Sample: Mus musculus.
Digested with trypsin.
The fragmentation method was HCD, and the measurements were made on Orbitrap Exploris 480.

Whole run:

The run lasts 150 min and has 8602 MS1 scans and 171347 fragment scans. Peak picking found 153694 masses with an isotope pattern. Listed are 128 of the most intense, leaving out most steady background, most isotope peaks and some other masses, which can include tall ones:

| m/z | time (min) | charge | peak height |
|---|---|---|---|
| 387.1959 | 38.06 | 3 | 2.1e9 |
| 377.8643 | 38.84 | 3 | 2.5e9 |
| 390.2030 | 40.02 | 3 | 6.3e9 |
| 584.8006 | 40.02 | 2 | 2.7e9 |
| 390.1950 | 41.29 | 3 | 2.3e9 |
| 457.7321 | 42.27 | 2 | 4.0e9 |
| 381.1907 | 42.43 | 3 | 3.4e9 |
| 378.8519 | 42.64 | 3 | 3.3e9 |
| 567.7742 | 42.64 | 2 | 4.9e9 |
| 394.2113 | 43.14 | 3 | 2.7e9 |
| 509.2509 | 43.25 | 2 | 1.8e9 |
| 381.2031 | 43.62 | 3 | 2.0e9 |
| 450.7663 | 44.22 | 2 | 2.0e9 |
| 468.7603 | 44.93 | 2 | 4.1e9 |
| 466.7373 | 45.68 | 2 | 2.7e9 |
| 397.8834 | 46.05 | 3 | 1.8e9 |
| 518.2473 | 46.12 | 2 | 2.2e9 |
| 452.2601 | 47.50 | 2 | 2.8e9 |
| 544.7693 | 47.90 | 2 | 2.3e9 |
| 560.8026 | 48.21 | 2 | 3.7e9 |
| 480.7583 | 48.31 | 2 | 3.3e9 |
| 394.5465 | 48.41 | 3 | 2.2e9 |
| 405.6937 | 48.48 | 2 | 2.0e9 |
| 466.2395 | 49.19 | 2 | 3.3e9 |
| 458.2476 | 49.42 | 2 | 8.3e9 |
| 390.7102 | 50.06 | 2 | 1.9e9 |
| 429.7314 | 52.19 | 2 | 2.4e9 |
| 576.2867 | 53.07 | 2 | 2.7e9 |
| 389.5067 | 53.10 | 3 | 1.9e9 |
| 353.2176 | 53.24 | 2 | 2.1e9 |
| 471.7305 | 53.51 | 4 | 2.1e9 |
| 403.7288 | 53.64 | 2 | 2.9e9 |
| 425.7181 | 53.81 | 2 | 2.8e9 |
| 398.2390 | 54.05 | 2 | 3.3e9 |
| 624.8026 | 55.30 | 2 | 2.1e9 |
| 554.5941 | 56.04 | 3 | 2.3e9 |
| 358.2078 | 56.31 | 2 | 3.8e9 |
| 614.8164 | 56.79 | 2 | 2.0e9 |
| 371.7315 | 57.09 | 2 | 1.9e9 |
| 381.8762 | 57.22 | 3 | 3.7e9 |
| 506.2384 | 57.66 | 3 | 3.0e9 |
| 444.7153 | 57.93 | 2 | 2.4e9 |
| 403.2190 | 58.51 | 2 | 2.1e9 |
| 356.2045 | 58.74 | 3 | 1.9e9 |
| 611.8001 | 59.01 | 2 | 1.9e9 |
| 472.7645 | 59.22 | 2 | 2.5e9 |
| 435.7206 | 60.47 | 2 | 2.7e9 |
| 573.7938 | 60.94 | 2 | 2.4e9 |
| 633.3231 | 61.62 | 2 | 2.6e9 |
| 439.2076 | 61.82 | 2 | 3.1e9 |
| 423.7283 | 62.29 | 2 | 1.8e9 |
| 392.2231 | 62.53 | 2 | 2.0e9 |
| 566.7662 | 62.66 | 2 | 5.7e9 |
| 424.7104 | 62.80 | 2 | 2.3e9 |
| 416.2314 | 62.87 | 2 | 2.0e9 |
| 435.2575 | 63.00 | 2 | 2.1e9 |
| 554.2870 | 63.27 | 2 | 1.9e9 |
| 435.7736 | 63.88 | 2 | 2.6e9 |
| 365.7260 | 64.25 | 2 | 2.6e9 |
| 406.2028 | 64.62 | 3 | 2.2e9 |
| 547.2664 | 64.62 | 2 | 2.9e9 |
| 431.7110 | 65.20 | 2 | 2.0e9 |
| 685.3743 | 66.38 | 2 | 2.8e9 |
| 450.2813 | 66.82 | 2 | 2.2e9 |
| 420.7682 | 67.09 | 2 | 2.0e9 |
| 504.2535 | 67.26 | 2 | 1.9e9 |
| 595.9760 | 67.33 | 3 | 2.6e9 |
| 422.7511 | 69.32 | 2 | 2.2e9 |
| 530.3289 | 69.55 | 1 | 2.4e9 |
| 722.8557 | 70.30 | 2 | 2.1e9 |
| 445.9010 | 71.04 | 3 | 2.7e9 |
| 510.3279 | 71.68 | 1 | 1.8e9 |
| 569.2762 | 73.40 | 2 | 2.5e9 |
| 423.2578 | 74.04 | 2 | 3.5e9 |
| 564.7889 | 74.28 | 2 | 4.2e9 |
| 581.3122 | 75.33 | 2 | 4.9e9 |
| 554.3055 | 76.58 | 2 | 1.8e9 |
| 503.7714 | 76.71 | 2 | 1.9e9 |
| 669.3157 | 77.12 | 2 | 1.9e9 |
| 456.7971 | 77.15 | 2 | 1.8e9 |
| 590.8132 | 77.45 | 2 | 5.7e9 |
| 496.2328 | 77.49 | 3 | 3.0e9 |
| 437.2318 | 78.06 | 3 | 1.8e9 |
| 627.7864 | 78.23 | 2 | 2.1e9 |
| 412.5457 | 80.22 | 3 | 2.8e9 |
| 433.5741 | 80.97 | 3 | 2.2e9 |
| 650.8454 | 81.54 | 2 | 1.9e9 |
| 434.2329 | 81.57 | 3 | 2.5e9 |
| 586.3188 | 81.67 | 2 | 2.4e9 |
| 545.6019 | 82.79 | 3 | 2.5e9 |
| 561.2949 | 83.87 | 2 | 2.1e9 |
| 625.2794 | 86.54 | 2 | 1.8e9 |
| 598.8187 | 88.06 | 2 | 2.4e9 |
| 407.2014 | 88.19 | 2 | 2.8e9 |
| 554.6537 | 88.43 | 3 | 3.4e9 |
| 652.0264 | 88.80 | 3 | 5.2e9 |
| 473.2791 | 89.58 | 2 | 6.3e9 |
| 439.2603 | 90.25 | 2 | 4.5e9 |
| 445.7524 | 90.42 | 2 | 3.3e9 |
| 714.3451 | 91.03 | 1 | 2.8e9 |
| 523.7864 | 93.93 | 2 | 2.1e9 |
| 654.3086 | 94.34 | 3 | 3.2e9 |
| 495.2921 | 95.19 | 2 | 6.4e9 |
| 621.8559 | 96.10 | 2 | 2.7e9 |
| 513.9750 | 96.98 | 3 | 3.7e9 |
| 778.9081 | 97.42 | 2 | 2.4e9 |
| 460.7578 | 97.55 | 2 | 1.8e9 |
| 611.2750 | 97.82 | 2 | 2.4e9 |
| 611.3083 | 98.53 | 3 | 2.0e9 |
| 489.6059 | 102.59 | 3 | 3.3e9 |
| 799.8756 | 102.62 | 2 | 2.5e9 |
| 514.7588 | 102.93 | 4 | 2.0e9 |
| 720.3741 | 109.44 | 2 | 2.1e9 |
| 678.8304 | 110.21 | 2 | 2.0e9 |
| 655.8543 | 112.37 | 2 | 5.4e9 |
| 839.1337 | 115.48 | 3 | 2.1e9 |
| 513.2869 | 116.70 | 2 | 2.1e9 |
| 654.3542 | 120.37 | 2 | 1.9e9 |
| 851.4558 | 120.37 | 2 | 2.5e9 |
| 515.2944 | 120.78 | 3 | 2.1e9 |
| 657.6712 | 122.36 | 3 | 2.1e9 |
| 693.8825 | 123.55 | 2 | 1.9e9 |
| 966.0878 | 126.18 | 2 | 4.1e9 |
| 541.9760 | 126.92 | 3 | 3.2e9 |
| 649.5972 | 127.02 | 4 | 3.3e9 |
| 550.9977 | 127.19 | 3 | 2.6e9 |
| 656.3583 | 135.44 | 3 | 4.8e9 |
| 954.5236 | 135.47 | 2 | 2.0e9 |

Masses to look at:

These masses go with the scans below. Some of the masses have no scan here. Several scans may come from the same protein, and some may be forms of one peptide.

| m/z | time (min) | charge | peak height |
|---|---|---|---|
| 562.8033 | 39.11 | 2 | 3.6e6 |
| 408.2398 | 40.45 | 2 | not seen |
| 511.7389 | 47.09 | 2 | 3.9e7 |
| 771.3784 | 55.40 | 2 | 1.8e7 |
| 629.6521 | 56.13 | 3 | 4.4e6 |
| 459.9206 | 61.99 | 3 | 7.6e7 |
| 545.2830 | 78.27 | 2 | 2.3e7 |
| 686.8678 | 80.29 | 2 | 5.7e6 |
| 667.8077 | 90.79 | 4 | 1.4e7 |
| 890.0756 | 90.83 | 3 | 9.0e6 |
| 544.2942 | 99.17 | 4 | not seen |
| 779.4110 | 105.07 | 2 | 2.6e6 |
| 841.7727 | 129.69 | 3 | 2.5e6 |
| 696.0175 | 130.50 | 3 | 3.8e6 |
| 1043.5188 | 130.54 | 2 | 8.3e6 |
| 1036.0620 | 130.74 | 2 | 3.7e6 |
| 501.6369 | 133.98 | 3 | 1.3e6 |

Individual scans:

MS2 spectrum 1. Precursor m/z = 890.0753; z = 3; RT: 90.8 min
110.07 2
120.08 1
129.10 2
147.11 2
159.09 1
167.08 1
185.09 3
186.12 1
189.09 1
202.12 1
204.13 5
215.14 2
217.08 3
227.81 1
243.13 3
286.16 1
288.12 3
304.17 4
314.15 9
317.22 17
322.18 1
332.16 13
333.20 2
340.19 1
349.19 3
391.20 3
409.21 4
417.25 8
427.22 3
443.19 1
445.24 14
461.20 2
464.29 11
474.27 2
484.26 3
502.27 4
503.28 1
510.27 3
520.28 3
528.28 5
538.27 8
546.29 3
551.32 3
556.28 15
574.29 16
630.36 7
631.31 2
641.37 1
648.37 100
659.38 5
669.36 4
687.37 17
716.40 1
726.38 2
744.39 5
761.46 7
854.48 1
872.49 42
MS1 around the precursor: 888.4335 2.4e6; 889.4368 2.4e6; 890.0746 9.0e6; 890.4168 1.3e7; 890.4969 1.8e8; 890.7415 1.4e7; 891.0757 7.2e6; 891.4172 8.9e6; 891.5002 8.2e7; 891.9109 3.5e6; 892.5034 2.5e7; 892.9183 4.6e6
Labelled peaks: 147.11 -> y1, 333.20 -> y2, 217.08 -> b2, 288.12 -> b3, 129.10 -> y1-H2O, 427.22 -> b8-H2O(2+), 189.09 -> a2, 110.07 -> immonium H, 159.09 -> immonium W
Rank 1: SEAVDKIQSTLHC(+57.02)C(+57.02)GVTNYGDWK
Probability: 60%
From: Tetraspanin-6 (Tspan6, O70401), if the peptide is right

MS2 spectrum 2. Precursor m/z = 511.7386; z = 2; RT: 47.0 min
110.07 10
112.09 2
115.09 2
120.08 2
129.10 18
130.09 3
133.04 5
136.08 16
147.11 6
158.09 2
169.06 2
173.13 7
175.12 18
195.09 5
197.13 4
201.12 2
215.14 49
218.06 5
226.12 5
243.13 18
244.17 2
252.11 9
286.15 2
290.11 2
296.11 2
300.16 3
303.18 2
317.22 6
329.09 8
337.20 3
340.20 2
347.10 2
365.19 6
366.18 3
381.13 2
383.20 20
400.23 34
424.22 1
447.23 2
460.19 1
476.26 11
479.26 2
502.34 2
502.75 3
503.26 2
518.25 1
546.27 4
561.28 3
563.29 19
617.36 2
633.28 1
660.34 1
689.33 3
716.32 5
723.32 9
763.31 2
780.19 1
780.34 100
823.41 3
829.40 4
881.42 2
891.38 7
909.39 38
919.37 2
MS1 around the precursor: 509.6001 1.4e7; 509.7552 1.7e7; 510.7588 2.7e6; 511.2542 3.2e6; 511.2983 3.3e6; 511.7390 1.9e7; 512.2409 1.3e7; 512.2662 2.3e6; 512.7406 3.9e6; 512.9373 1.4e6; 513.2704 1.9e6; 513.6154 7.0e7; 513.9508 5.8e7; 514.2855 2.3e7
Labelled peaks: 175.12 -> y1, 303.18 -> y2, 400.23 -> y3, 563.29 -> y4, 723.32 -> y5, 780.34 -> y6, 909.39 -> y7, 243.13 -> b2, 300.16 -> b3, 460.19 -> b4, 158.09 -> y1-NH3, 286.15 -> y2-NH3, 383.20 -> y3-NH3, 546.27 -> y4-NH3, 763.31 -> y6-NH3, 891.38 -> y7-H2O, 215.14 -> a2, 218.06 -> internal GC(+57.02), 226.12 -> internal PQ, 329.09 -> internal EGC(+57.02)-H2O, 347.10 -> internal EGC(+57.02), 112.09 -> immonium R-NH3, 133.04 -> immonium C(cam), 136.08 -> immonium Y
Rank 1: LEGC(+57.02)YPQR
Probability: 99%
From: Tetraspanin-6 (Tspan6, O70401)

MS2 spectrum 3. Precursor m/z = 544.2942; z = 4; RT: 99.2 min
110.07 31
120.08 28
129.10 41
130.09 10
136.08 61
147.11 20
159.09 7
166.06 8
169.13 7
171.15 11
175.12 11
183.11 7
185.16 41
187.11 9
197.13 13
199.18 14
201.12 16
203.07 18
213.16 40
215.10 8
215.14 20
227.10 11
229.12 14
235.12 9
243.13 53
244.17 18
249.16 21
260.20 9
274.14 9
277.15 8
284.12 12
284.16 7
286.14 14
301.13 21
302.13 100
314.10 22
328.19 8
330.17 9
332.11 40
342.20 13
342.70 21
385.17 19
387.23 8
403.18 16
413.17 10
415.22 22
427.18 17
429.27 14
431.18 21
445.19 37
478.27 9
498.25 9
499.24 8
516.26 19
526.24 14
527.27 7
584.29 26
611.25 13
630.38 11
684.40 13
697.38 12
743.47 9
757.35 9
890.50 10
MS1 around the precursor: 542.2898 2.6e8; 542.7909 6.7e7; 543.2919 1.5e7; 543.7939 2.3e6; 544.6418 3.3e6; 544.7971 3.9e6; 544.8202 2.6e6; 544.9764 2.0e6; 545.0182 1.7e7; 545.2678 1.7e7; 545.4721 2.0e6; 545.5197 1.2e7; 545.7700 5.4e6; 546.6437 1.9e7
Labelled peaks: 147.11 -> y1, 244.17 -> y2, 684.40 -> y6, 342.70 -> y6(2+), 277.15 -> b2, 129.10 -> y1-H2O, 130.09 -> y1-NH3, 328.19 -> y3-NH3, 249.16 -> a2, 136.08 -> immonium Y
Rank 1: YLLDKDDTKDIGLPEITPK
Probability: 60%
From: Nuclear receptor coactivator 2 (Ncoa2, Q61026), if the peptide is right
Probably co-isolated: YHIDLDPHFNDILGQHSR (4+, m/z 545.02): 175.12 -> y1, 301.13 -> b2, 527.27 -> y4, 584.29 -> y5, 697.38 -> y6, 757.35 -> b6

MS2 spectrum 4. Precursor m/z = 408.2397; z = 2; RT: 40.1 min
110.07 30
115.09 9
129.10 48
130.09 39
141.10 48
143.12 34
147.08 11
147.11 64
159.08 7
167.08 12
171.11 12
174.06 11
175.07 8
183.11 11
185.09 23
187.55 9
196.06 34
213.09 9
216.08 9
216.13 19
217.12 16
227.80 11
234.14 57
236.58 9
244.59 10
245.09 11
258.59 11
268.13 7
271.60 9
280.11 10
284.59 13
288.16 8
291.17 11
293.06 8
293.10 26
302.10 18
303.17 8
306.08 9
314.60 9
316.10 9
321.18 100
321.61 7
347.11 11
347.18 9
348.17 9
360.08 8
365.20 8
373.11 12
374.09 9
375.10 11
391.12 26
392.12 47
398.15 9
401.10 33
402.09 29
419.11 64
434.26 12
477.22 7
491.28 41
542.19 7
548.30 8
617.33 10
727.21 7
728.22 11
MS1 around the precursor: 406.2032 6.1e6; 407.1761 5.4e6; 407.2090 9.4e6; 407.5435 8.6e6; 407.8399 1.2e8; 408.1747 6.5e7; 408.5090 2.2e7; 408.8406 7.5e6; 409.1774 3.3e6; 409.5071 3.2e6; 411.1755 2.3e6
Labelled peaks: none
Rank 1: none found

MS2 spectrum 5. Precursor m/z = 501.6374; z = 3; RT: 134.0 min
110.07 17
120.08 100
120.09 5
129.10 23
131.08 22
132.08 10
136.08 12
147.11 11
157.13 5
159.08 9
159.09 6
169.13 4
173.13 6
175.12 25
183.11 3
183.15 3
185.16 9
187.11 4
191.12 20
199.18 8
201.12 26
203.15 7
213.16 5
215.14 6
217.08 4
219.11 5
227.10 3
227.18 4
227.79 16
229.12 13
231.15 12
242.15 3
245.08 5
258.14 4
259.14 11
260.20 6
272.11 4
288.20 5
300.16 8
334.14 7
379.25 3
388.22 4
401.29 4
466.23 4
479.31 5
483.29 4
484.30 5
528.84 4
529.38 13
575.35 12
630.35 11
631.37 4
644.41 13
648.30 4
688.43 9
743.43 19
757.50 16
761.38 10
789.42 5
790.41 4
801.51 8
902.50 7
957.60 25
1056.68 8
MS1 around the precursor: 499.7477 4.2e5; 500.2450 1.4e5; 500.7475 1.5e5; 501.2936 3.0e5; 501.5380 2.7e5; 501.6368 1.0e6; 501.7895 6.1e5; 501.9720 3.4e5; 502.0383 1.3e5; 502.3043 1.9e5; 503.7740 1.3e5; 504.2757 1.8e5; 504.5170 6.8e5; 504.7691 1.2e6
Labelled peaks: 175.12 -> y1, 288.20 -> y2, 401.29 -> y3, 529.38 -> y4, 644.41 -> y5, 757.50 -> y6, 379.25 -> y6(2+), 957.60 -> y8, 479.31 -> y8(2+), 1056.68 -> y9, 528.84 -> y9(2+), 219.11 -> b2, 334.14 -> b3, 191.12 -> a2, 300.16 -> internal ADI, 120.08 -> immonium F
Rank 1: FADIVSILDKLIR
Probability: 99%
From: Ephrin type-A receptor 2 (Epha2, Q03145)

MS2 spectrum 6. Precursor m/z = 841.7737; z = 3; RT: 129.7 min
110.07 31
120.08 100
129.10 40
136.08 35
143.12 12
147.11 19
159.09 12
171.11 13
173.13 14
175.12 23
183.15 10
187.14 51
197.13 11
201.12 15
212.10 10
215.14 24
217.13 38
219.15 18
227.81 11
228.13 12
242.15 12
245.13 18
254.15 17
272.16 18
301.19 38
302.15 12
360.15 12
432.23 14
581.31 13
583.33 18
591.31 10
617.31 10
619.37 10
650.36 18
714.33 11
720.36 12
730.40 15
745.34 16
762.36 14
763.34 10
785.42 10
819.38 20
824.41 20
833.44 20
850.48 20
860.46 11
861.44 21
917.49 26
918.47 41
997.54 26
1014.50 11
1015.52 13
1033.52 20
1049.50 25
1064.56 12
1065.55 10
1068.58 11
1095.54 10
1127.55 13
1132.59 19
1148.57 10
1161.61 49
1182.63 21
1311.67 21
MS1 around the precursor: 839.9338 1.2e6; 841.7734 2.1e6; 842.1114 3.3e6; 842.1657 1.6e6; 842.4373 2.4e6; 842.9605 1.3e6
Labelled peaks: 147.11 -> y1, 301.19 -> y3, 432.23 -> y4, 860.46 -> y8, 917.49 -> y9, 1064.56 -> y10, 1161.61 -> y11, 581.31 -> y11(2+), 215.14 -> b2, 1033.52 -> b9, 1132.59 -> b10, 129.10 -> y1-H2O, 197.13 -> b2-H2O, 1015.52 -> b9-H2O, 187.14 -> a2, 302.15 -> internal PFG, 583.33 -> internal PFGPLA, 120.08 -> immonium F, 136.08 -> immonium Y
Rank 1: TLPDKLSYDVMVPFGPLAFMPGK
Probability: 90%
From: Unconventional prefoldin RPB5 interactor (Uri1, Q3TLD5)

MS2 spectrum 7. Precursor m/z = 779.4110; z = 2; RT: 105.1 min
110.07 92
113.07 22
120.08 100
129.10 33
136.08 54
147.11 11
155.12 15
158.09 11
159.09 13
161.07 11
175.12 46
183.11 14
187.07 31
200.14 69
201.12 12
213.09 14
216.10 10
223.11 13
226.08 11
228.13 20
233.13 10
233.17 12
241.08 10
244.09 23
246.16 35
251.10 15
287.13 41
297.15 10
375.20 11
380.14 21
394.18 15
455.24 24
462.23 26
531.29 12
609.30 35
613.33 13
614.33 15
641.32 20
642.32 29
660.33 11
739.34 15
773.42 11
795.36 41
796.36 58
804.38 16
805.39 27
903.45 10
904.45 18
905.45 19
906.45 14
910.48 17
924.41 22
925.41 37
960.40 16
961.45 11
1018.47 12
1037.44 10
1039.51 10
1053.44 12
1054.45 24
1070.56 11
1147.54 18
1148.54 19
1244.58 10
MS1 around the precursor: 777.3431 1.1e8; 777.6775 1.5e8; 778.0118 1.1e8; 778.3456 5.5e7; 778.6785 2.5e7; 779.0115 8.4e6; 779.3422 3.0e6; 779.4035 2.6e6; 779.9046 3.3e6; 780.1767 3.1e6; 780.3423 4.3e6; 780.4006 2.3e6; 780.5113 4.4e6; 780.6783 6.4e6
Labelled peaks: none
Rank 1: unidentified

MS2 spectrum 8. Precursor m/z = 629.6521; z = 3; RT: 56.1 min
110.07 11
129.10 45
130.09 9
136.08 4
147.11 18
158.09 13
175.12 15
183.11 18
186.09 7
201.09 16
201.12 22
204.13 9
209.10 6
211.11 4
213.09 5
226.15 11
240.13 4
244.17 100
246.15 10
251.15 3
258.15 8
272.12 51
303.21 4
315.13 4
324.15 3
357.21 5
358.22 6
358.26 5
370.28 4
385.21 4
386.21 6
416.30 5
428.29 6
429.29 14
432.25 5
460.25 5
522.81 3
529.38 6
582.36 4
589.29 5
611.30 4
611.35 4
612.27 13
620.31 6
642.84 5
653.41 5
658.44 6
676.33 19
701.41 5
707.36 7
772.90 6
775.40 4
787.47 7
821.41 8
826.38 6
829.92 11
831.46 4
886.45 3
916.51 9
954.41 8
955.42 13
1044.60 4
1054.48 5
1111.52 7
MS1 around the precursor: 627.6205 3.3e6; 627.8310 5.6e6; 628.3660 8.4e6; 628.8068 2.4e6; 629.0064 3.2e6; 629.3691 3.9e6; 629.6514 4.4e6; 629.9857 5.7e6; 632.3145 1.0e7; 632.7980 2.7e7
Labelled peaks: 147.11 -> y1, 303.21 -> y2, 416.30 -> y3, 529.38 -> y4, 787.47 -> y6, 916.51 -> y7, 1044.60 -> y8, 522.81 -> y8(2+), 772.90 -> y12(2+), 829.92 -> y13(2+), 129.10 -> y1-H2O, 130.09 -> y1-NH3, 642.84 -> y10-H2O(2+), 707.36 -> y11-NH3(2+), 821.41 -> y13-NH3(2+), 211.11 -> b2-H2O, 954.41 -> b8-NH3, 201.12 -> a2
Rank 1: EVNNQEEKEEELLRK
Probability: 99%
From: BRCA1-A complex subunit RAP80 (Uimc1, Q5U5Q9)
Probably co-isolated: KKIPDPDSDDVSEVDAR (3+, m/z 629.31): 175.12 -> y1, 370.28 -> b3, 460.25 -> y4, 582.36 -> b5, 589.29 -> y5, 676.33 -> y6, 775.40 -> y7, 1111.52 -> b10

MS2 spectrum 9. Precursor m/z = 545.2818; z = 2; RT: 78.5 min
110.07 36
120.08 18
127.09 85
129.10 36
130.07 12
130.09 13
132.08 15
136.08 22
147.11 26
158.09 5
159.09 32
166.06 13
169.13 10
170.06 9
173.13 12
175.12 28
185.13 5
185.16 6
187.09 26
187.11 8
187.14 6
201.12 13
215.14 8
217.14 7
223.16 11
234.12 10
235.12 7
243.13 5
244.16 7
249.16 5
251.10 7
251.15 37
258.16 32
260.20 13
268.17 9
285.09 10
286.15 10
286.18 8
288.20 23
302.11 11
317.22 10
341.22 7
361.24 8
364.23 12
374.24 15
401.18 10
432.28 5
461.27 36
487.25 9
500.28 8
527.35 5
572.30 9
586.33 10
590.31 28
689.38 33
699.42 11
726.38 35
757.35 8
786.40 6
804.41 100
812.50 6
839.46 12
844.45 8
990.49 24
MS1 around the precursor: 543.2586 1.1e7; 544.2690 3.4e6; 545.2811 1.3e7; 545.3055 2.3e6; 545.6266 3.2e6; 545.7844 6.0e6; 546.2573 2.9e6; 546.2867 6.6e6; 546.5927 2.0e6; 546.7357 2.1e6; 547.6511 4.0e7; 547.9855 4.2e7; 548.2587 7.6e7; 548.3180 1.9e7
Labelled peaks: 147.11 -> y1, 260.20 -> y2, 317.22 -> y3, 374.24 -> y4, 461.27 -> y5, 590.31 -> y6, 689.38 -> y7, 804.41 -> y8, 990.49 -> y9, 286.15 -> b2, 401.18 -> b3, 129.10 -> y1-H2O, 130.09 -> y1-NH3, 572.30 -> y6-H2O, 786.40 -> y8-H2O, 258.16 -> a2, 159.09 -> immonium W
Rank 1: VWDVESGGLK
Probability: 99%
From: Ribosome biogenesis protein WDR12 (Wdr12, Q9JJA4)

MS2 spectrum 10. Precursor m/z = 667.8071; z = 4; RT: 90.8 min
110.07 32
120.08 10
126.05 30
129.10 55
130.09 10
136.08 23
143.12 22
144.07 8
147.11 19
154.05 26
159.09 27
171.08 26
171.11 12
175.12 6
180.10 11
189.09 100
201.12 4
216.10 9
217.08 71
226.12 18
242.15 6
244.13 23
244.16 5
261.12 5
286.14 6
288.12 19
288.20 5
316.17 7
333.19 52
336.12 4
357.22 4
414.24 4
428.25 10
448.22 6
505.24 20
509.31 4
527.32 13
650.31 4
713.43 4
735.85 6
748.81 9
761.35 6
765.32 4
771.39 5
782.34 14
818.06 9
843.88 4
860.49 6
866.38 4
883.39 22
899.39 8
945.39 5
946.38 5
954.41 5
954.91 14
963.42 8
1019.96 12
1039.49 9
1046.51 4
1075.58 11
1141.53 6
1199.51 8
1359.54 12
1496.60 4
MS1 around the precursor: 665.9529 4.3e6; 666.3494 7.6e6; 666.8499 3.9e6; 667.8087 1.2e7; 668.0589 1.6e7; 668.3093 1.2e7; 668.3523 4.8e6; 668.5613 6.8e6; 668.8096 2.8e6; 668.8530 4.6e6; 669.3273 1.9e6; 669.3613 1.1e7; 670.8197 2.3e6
Labelled peaks: 147.11 -> y1, 333.19 -> y2, 448.22 -> y3, 505.24 -> y4, 782.34 -> y6, 883.39 -> y7, 1039.49 -> y9, 1199.51 -> y10, 1359.54 -> y11, 1496.60 -> y12, 748.81 -> y12(2+), 899.39 -> y15(2+), 963.42 -> y16(2+), 1019.96 -> y17(2+), 1141.53 -> y19(2+), 761.35 -> y19(3+), 818.06 -> y21(3+), 217.08 -> b2, 288.12 -> b3, 843.88 -> b15(2+), 129.10 -> y1-H2O, 130.09 -> y1-NH3, 316.17 -> y2-NH3, 216.10 -> y3-NH3(2+), 765.32 -> y6-NH3, 954.41 -> y16-H2O(2+), 954.91 -> y16-NH3(2+), 189.09 -> a2, 143.12 -> internal AV-CO, 171.11 -> internal AV, 201.12 -> internal VT, 242.15 -> internal IQ, 244.13 -> internal DK, 286.14 -> internal AVD, 336.12 -> internal YGD, 357.22 -> internal DKI, 414.24 -> internal AVDK, 110.07 -> immonium H, 136.08 -> immonium Y, 159.09 -> immonium W
Rank 1: SEAVDKIQSTLHC(+57.02)C(+57.02)GVTNYGDWK
Probability: 99%
From: Tetraspanin-6 (Tspan6, O70401)
Probably co-isolated: IM(+15.99)NTFSVVPSPK (2+, m/z 668.35): 244.16 -> y2, 261.12 -> b2, 428.25 -> y4, 527.32 -> y5, 860.49 -> y8, 1075.58 -> y10

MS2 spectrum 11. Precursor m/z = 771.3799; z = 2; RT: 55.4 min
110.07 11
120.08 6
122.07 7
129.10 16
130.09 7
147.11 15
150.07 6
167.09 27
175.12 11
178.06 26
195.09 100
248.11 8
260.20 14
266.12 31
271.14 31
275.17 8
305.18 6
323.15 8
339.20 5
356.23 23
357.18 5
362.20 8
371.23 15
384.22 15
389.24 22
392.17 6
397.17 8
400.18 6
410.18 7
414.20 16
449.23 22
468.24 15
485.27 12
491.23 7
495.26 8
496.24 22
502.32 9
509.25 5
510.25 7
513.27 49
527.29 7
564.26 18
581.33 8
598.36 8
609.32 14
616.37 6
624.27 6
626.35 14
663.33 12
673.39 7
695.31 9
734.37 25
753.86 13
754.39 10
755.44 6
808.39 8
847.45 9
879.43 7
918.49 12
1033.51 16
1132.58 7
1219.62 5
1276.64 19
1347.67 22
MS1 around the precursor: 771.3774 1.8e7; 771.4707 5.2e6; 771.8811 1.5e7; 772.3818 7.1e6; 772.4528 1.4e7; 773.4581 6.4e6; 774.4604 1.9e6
Labelled peaks: 147.11 -> y1, 275.17 -> y3, 362.20 -> y4, 449.23 -> y5, 564.26 -> y6, 663.33 -> y7, 734.37 -> y8, 847.45 -> y9, 918.49 -> y10, 1033.51 -> y11, 1132.58 -> y12, 1219.62 -> y13, 1276.64 -> y14, 1347.67 -> y15, 195.09 -> b2, 266.12 -> b3, 323.15 -> b4, 410.18 -> b5, 509.25 -> b6, 624.27 -> b7, 695.31 -> b8, 808.39 -> b9, 879.43 -> b10, 129.10 -> y1-H2O, 130.09 -> y1-NH3, 248.11 -> b3-H2O, 392.17 -> b5-H2O, 491.23 -> b6-H2O, 167.09 -> a2, 110.07 -> immonium H
Rank 1: GHAGSVDAIAVDSSGAK
Probability: 99%
From: Ribosome biogenesis protein WDR12 (Wdr12, Q9JJA4)

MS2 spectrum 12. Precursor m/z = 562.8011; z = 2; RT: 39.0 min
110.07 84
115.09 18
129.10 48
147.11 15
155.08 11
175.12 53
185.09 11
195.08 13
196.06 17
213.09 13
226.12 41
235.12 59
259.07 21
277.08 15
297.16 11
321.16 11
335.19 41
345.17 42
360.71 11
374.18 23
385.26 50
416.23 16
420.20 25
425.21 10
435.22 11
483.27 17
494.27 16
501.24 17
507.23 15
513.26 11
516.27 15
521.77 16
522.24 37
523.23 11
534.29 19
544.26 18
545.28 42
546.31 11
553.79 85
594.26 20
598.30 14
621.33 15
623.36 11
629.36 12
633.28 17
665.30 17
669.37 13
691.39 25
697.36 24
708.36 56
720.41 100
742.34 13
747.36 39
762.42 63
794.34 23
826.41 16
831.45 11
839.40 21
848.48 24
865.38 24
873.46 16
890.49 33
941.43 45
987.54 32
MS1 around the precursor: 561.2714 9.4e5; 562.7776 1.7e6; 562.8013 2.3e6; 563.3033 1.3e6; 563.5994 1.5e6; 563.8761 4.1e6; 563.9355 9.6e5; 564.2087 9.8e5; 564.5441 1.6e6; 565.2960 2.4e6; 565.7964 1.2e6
Labelled peaks: 175.12 -> y1, 691.39 -> y7, 762.42 -> y8, 890.49 -> y9, 987.54 -> y10, 494.27 -> y10(2+), 235.12 -> b2, 546.31 -> y5-NH3, 873.46 -> y9-NH3, 345.17 -> b3-H2O, 544.26 -> b6-H2O, 321.16 -> b7-H2O(2+), 335.19 -> a3, 553.79 -> parent-H2O(2+), 226.12 -> internal GAP, 297.16 -> internal PQA, 425.21 -> internal PQAGA, 110.07 -> immonium H
Rank 1: HPQAGAPPPPR
Probability: 99%
From: Vacuolar protein sorting-associated protein 37B (Vps37b, Q8R0J7)
Probably co-isolated: AGSREPVEDPQSGSSGK (3+, m/z 563.27): 147.11 -> y1, 435.22 -> y5, 501.24 -> b5, 598.30 -> b6, 697.36 -> b7, 747.36 -> y8, 826.41 -> b8, 941.43 -> b9

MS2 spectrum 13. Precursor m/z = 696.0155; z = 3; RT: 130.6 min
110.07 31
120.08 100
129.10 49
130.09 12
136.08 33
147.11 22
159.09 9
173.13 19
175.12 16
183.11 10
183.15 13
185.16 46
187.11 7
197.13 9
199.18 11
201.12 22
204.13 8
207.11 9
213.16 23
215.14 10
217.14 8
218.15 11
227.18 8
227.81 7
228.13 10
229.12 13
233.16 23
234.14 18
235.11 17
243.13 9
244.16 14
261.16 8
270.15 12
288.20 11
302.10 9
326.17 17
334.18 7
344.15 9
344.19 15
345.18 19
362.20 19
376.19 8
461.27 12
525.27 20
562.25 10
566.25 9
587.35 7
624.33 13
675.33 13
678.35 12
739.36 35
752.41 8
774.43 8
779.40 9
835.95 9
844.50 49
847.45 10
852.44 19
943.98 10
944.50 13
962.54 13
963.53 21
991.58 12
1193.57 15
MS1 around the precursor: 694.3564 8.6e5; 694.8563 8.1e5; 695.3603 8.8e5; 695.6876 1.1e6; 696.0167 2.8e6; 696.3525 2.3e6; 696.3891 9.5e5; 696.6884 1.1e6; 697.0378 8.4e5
Labelled peaks: 147.11 -> y1, 234.14 -> y2, 362.20 -> y3, 525.27 -> y4, 624.33 -> y5, 739.36 -> y6, 852.44 -> y7, 261.16 -> b2, 376.19 -> b3, 562.25 -> b5, 675.33 -> b6, 129.10 -> y1-H2O, 130.09 -> y1-NH3, 344.19 -> y3-H2O, 345.18 -> y3-NH3, 233.16 -> a2, 302.10 -> internal DGE, 326.17 -> internal PLD, 120.08 -> immonium F, 136.08 -> immonium Y
Rank 1: FLDGELPLDSFIDVYQSK
Probability: 99%
From: Vacuolar protein sorting-associated protein 37B (Vps37b, Q8R0J7)

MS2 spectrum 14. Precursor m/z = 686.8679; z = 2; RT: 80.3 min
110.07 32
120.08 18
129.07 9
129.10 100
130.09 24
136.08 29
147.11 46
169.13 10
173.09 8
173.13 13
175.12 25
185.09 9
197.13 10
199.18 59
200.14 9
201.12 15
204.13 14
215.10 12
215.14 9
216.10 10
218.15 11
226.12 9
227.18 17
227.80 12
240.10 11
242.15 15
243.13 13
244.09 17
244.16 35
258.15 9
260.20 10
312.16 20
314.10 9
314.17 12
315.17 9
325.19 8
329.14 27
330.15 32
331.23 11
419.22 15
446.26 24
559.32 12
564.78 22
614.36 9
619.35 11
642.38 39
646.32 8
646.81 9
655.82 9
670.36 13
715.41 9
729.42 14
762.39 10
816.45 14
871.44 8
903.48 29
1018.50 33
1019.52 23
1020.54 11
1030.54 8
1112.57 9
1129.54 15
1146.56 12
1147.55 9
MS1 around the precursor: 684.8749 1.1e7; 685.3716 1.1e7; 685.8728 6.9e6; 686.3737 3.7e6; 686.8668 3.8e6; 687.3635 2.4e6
Labelled peaks: 147.11 -> y1, 218.15 -> y2, 331.23 -> y3, 446.26 -> y4, 642.38 -> y6, 729.42 -> y7, 816.45 -> y8, 903.48 -> y9, 1018.50 -> y10, 1146.56 -> y11, 227.18 -> b2, 129.10 -> y1-H2O, 130.09 -> y1-NH3, 200.14 -> y2-H2O, 201.12 -> y2-NH3, 1129.54 -> y11-NH3, 564.78 -> y11-H2O(2+), 199.18 -> a2, 312.16 -> internal PVD
Rank 1: LLQDSSSPVDLAK
Probability: 99%
From: Nuclear receptor coactivator 2 (Ncoa2, Q61026)

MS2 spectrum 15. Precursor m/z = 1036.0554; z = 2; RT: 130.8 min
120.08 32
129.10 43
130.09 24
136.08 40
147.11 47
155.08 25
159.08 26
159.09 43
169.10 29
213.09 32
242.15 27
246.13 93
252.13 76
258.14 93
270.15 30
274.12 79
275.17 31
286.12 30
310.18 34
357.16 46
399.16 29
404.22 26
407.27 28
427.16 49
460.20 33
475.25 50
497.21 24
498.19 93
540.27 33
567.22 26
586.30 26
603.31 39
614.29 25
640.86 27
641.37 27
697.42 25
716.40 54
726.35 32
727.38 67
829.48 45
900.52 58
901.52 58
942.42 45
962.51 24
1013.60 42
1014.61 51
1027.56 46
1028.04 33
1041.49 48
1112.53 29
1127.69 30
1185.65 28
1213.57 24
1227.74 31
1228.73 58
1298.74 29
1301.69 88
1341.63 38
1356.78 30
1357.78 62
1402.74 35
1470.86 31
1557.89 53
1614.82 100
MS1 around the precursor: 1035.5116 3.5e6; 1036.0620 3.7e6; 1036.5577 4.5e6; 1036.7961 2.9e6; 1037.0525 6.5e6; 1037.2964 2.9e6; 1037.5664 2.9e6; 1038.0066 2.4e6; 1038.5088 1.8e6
Labelled peaks: 147.11 -> y1, 275.17 -> y3, 404.22 -> y4, 475.25 -> y5, 603.31 -> y6, 716.40 -> y7, 829.48 -> y8, 900.52 -> y9, 1013.60 -> y10, 1227.74 -> y12, 1356.78 -> y13, 129.10 -> y1-H2O, 130.09 -> y1-NH3, 258.14 -> y3-NH3, 427.16 -> b4-NH3, 497.21 -> b5-H2O, 498.19 -> b5-NH3, 1041.49 -> b10-NH3, 901.52 -> y9 M+1, 1014.61 -> y10 M+1
Rank 1: QSNNASLETLLALLQAEGAK
Probability: 99%
From: Vacuolar protein sorting-associated protein 37B (Vps37b, Q8R0J7)

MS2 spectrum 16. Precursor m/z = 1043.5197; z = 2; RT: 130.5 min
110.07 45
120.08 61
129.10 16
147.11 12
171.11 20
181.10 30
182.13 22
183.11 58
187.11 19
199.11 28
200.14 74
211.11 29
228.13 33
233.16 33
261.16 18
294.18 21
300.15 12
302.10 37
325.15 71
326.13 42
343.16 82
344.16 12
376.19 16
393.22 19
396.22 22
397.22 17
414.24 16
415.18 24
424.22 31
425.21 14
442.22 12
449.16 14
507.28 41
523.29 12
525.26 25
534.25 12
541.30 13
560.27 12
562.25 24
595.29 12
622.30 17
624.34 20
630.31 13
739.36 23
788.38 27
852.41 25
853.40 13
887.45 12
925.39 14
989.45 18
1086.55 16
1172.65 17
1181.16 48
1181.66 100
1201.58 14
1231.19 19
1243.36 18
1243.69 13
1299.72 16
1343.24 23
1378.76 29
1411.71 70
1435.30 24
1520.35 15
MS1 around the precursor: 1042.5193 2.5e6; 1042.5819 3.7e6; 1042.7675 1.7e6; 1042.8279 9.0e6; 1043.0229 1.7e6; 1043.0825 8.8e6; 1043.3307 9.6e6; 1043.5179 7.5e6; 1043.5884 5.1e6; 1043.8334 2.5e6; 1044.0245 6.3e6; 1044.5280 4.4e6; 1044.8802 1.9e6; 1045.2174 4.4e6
Same neutral mass as scan 13, in a different charge state and at about the same time. The peaks in common include that scan's b2, b3, b5, y1, y4, y5 and y6.
Labelled peaks: 147.11 -> y1, 525.26 -> y4, 624.34 -> y5, 739.36 -> y6, 1086.55 -> y9, 1201.58 -> y10, 1411.71 -> y12, 261.16 -> b2, 376.19 -> b3, 562.25 -> b5, 129.10 -> y1-H2O, 233.16 -> a2, 534.25 -> a5, 120.08 -> immonium F
Rank 1: FLDGELPLDSFIDVYQSK
Probability: 99%
From: Vacuolar protein sorting-associated protein 37B (Vps37b, Q8R0J7)
Probably co-isolated: QVDVPTLTGAFGILASHVPTLQVLRPGLVVVHTEDGTTTK (4+, m/z 1042.58): 228.13 -> b2, 343.16 -> b3, 507.28 -> y5, 622.30 -> y6, 989.45 -> y9

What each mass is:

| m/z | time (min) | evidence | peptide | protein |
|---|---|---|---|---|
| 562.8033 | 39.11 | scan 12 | HPQAGAPPPPR | Vps37b |
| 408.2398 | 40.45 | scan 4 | unknown | - |
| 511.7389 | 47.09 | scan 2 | LEGC(+57.02)YPQR | Tspan6 |
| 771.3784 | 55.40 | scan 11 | GHAGSVDAIAVDSSGAK | Wdr12 |
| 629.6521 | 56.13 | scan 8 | EVNNQEEKEEELLRK | Uimc1 |
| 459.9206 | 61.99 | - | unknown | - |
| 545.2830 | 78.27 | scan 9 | VWDVESGGLK | Wdr12 |
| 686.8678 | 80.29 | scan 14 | LLQDSSSPVDLAK | Ncoa2 |
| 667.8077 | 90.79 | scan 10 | SEAVDKIQSTLHC(+57.02)C(+57.02)GVTNYGDWK | Tspan6 |
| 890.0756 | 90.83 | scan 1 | SEAVDKIQSTLHC(+57.02)C(+57.02)GVTNYGDWK (uncertain) | Tspan6, if the peptide is right |
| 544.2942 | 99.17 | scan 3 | YLLDKDDTKDIGLPEITPK (uncertain) | Ncoa2, if the peptide is right |
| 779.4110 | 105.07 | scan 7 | unknown | - |
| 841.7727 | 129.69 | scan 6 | TLPDKLSYDVMVPFGPLAFMPGK | Uri1 |
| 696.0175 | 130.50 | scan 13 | FLDGELPLDSFIDVYQSK | Vps37b |
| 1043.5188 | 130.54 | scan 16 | FLDGELPLDSFIDVYQSK | Vps37b |
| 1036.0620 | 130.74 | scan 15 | QSNNASLETLLALLQAEGAK | Vps37b |
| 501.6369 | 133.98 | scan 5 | FADIVSILDKLIR | Epha2 |

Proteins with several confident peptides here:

- Scans 2 and 10: 2 peptides of Tetraspanin-6 (Tspan6, O70401). These scans cover residues 141-163 and 180-187 of its 245 residues. Scan 1 may belong here too.
- Scans 9 and 11: 2 peptides of Ribosome biogenesis protein WDR12 (Wdr12, Q9JJA4). These scans cover residues 187-203 and 282-291 of its 423 residues.
- Scans 12, 13, 15 and 16: 3 peptides of Vacuolar protein sorting-associated protein 37B (Vps37b, Q8R0J7). These scans cover residues 97-116, 128-145 and 169-179 of its 285 residues.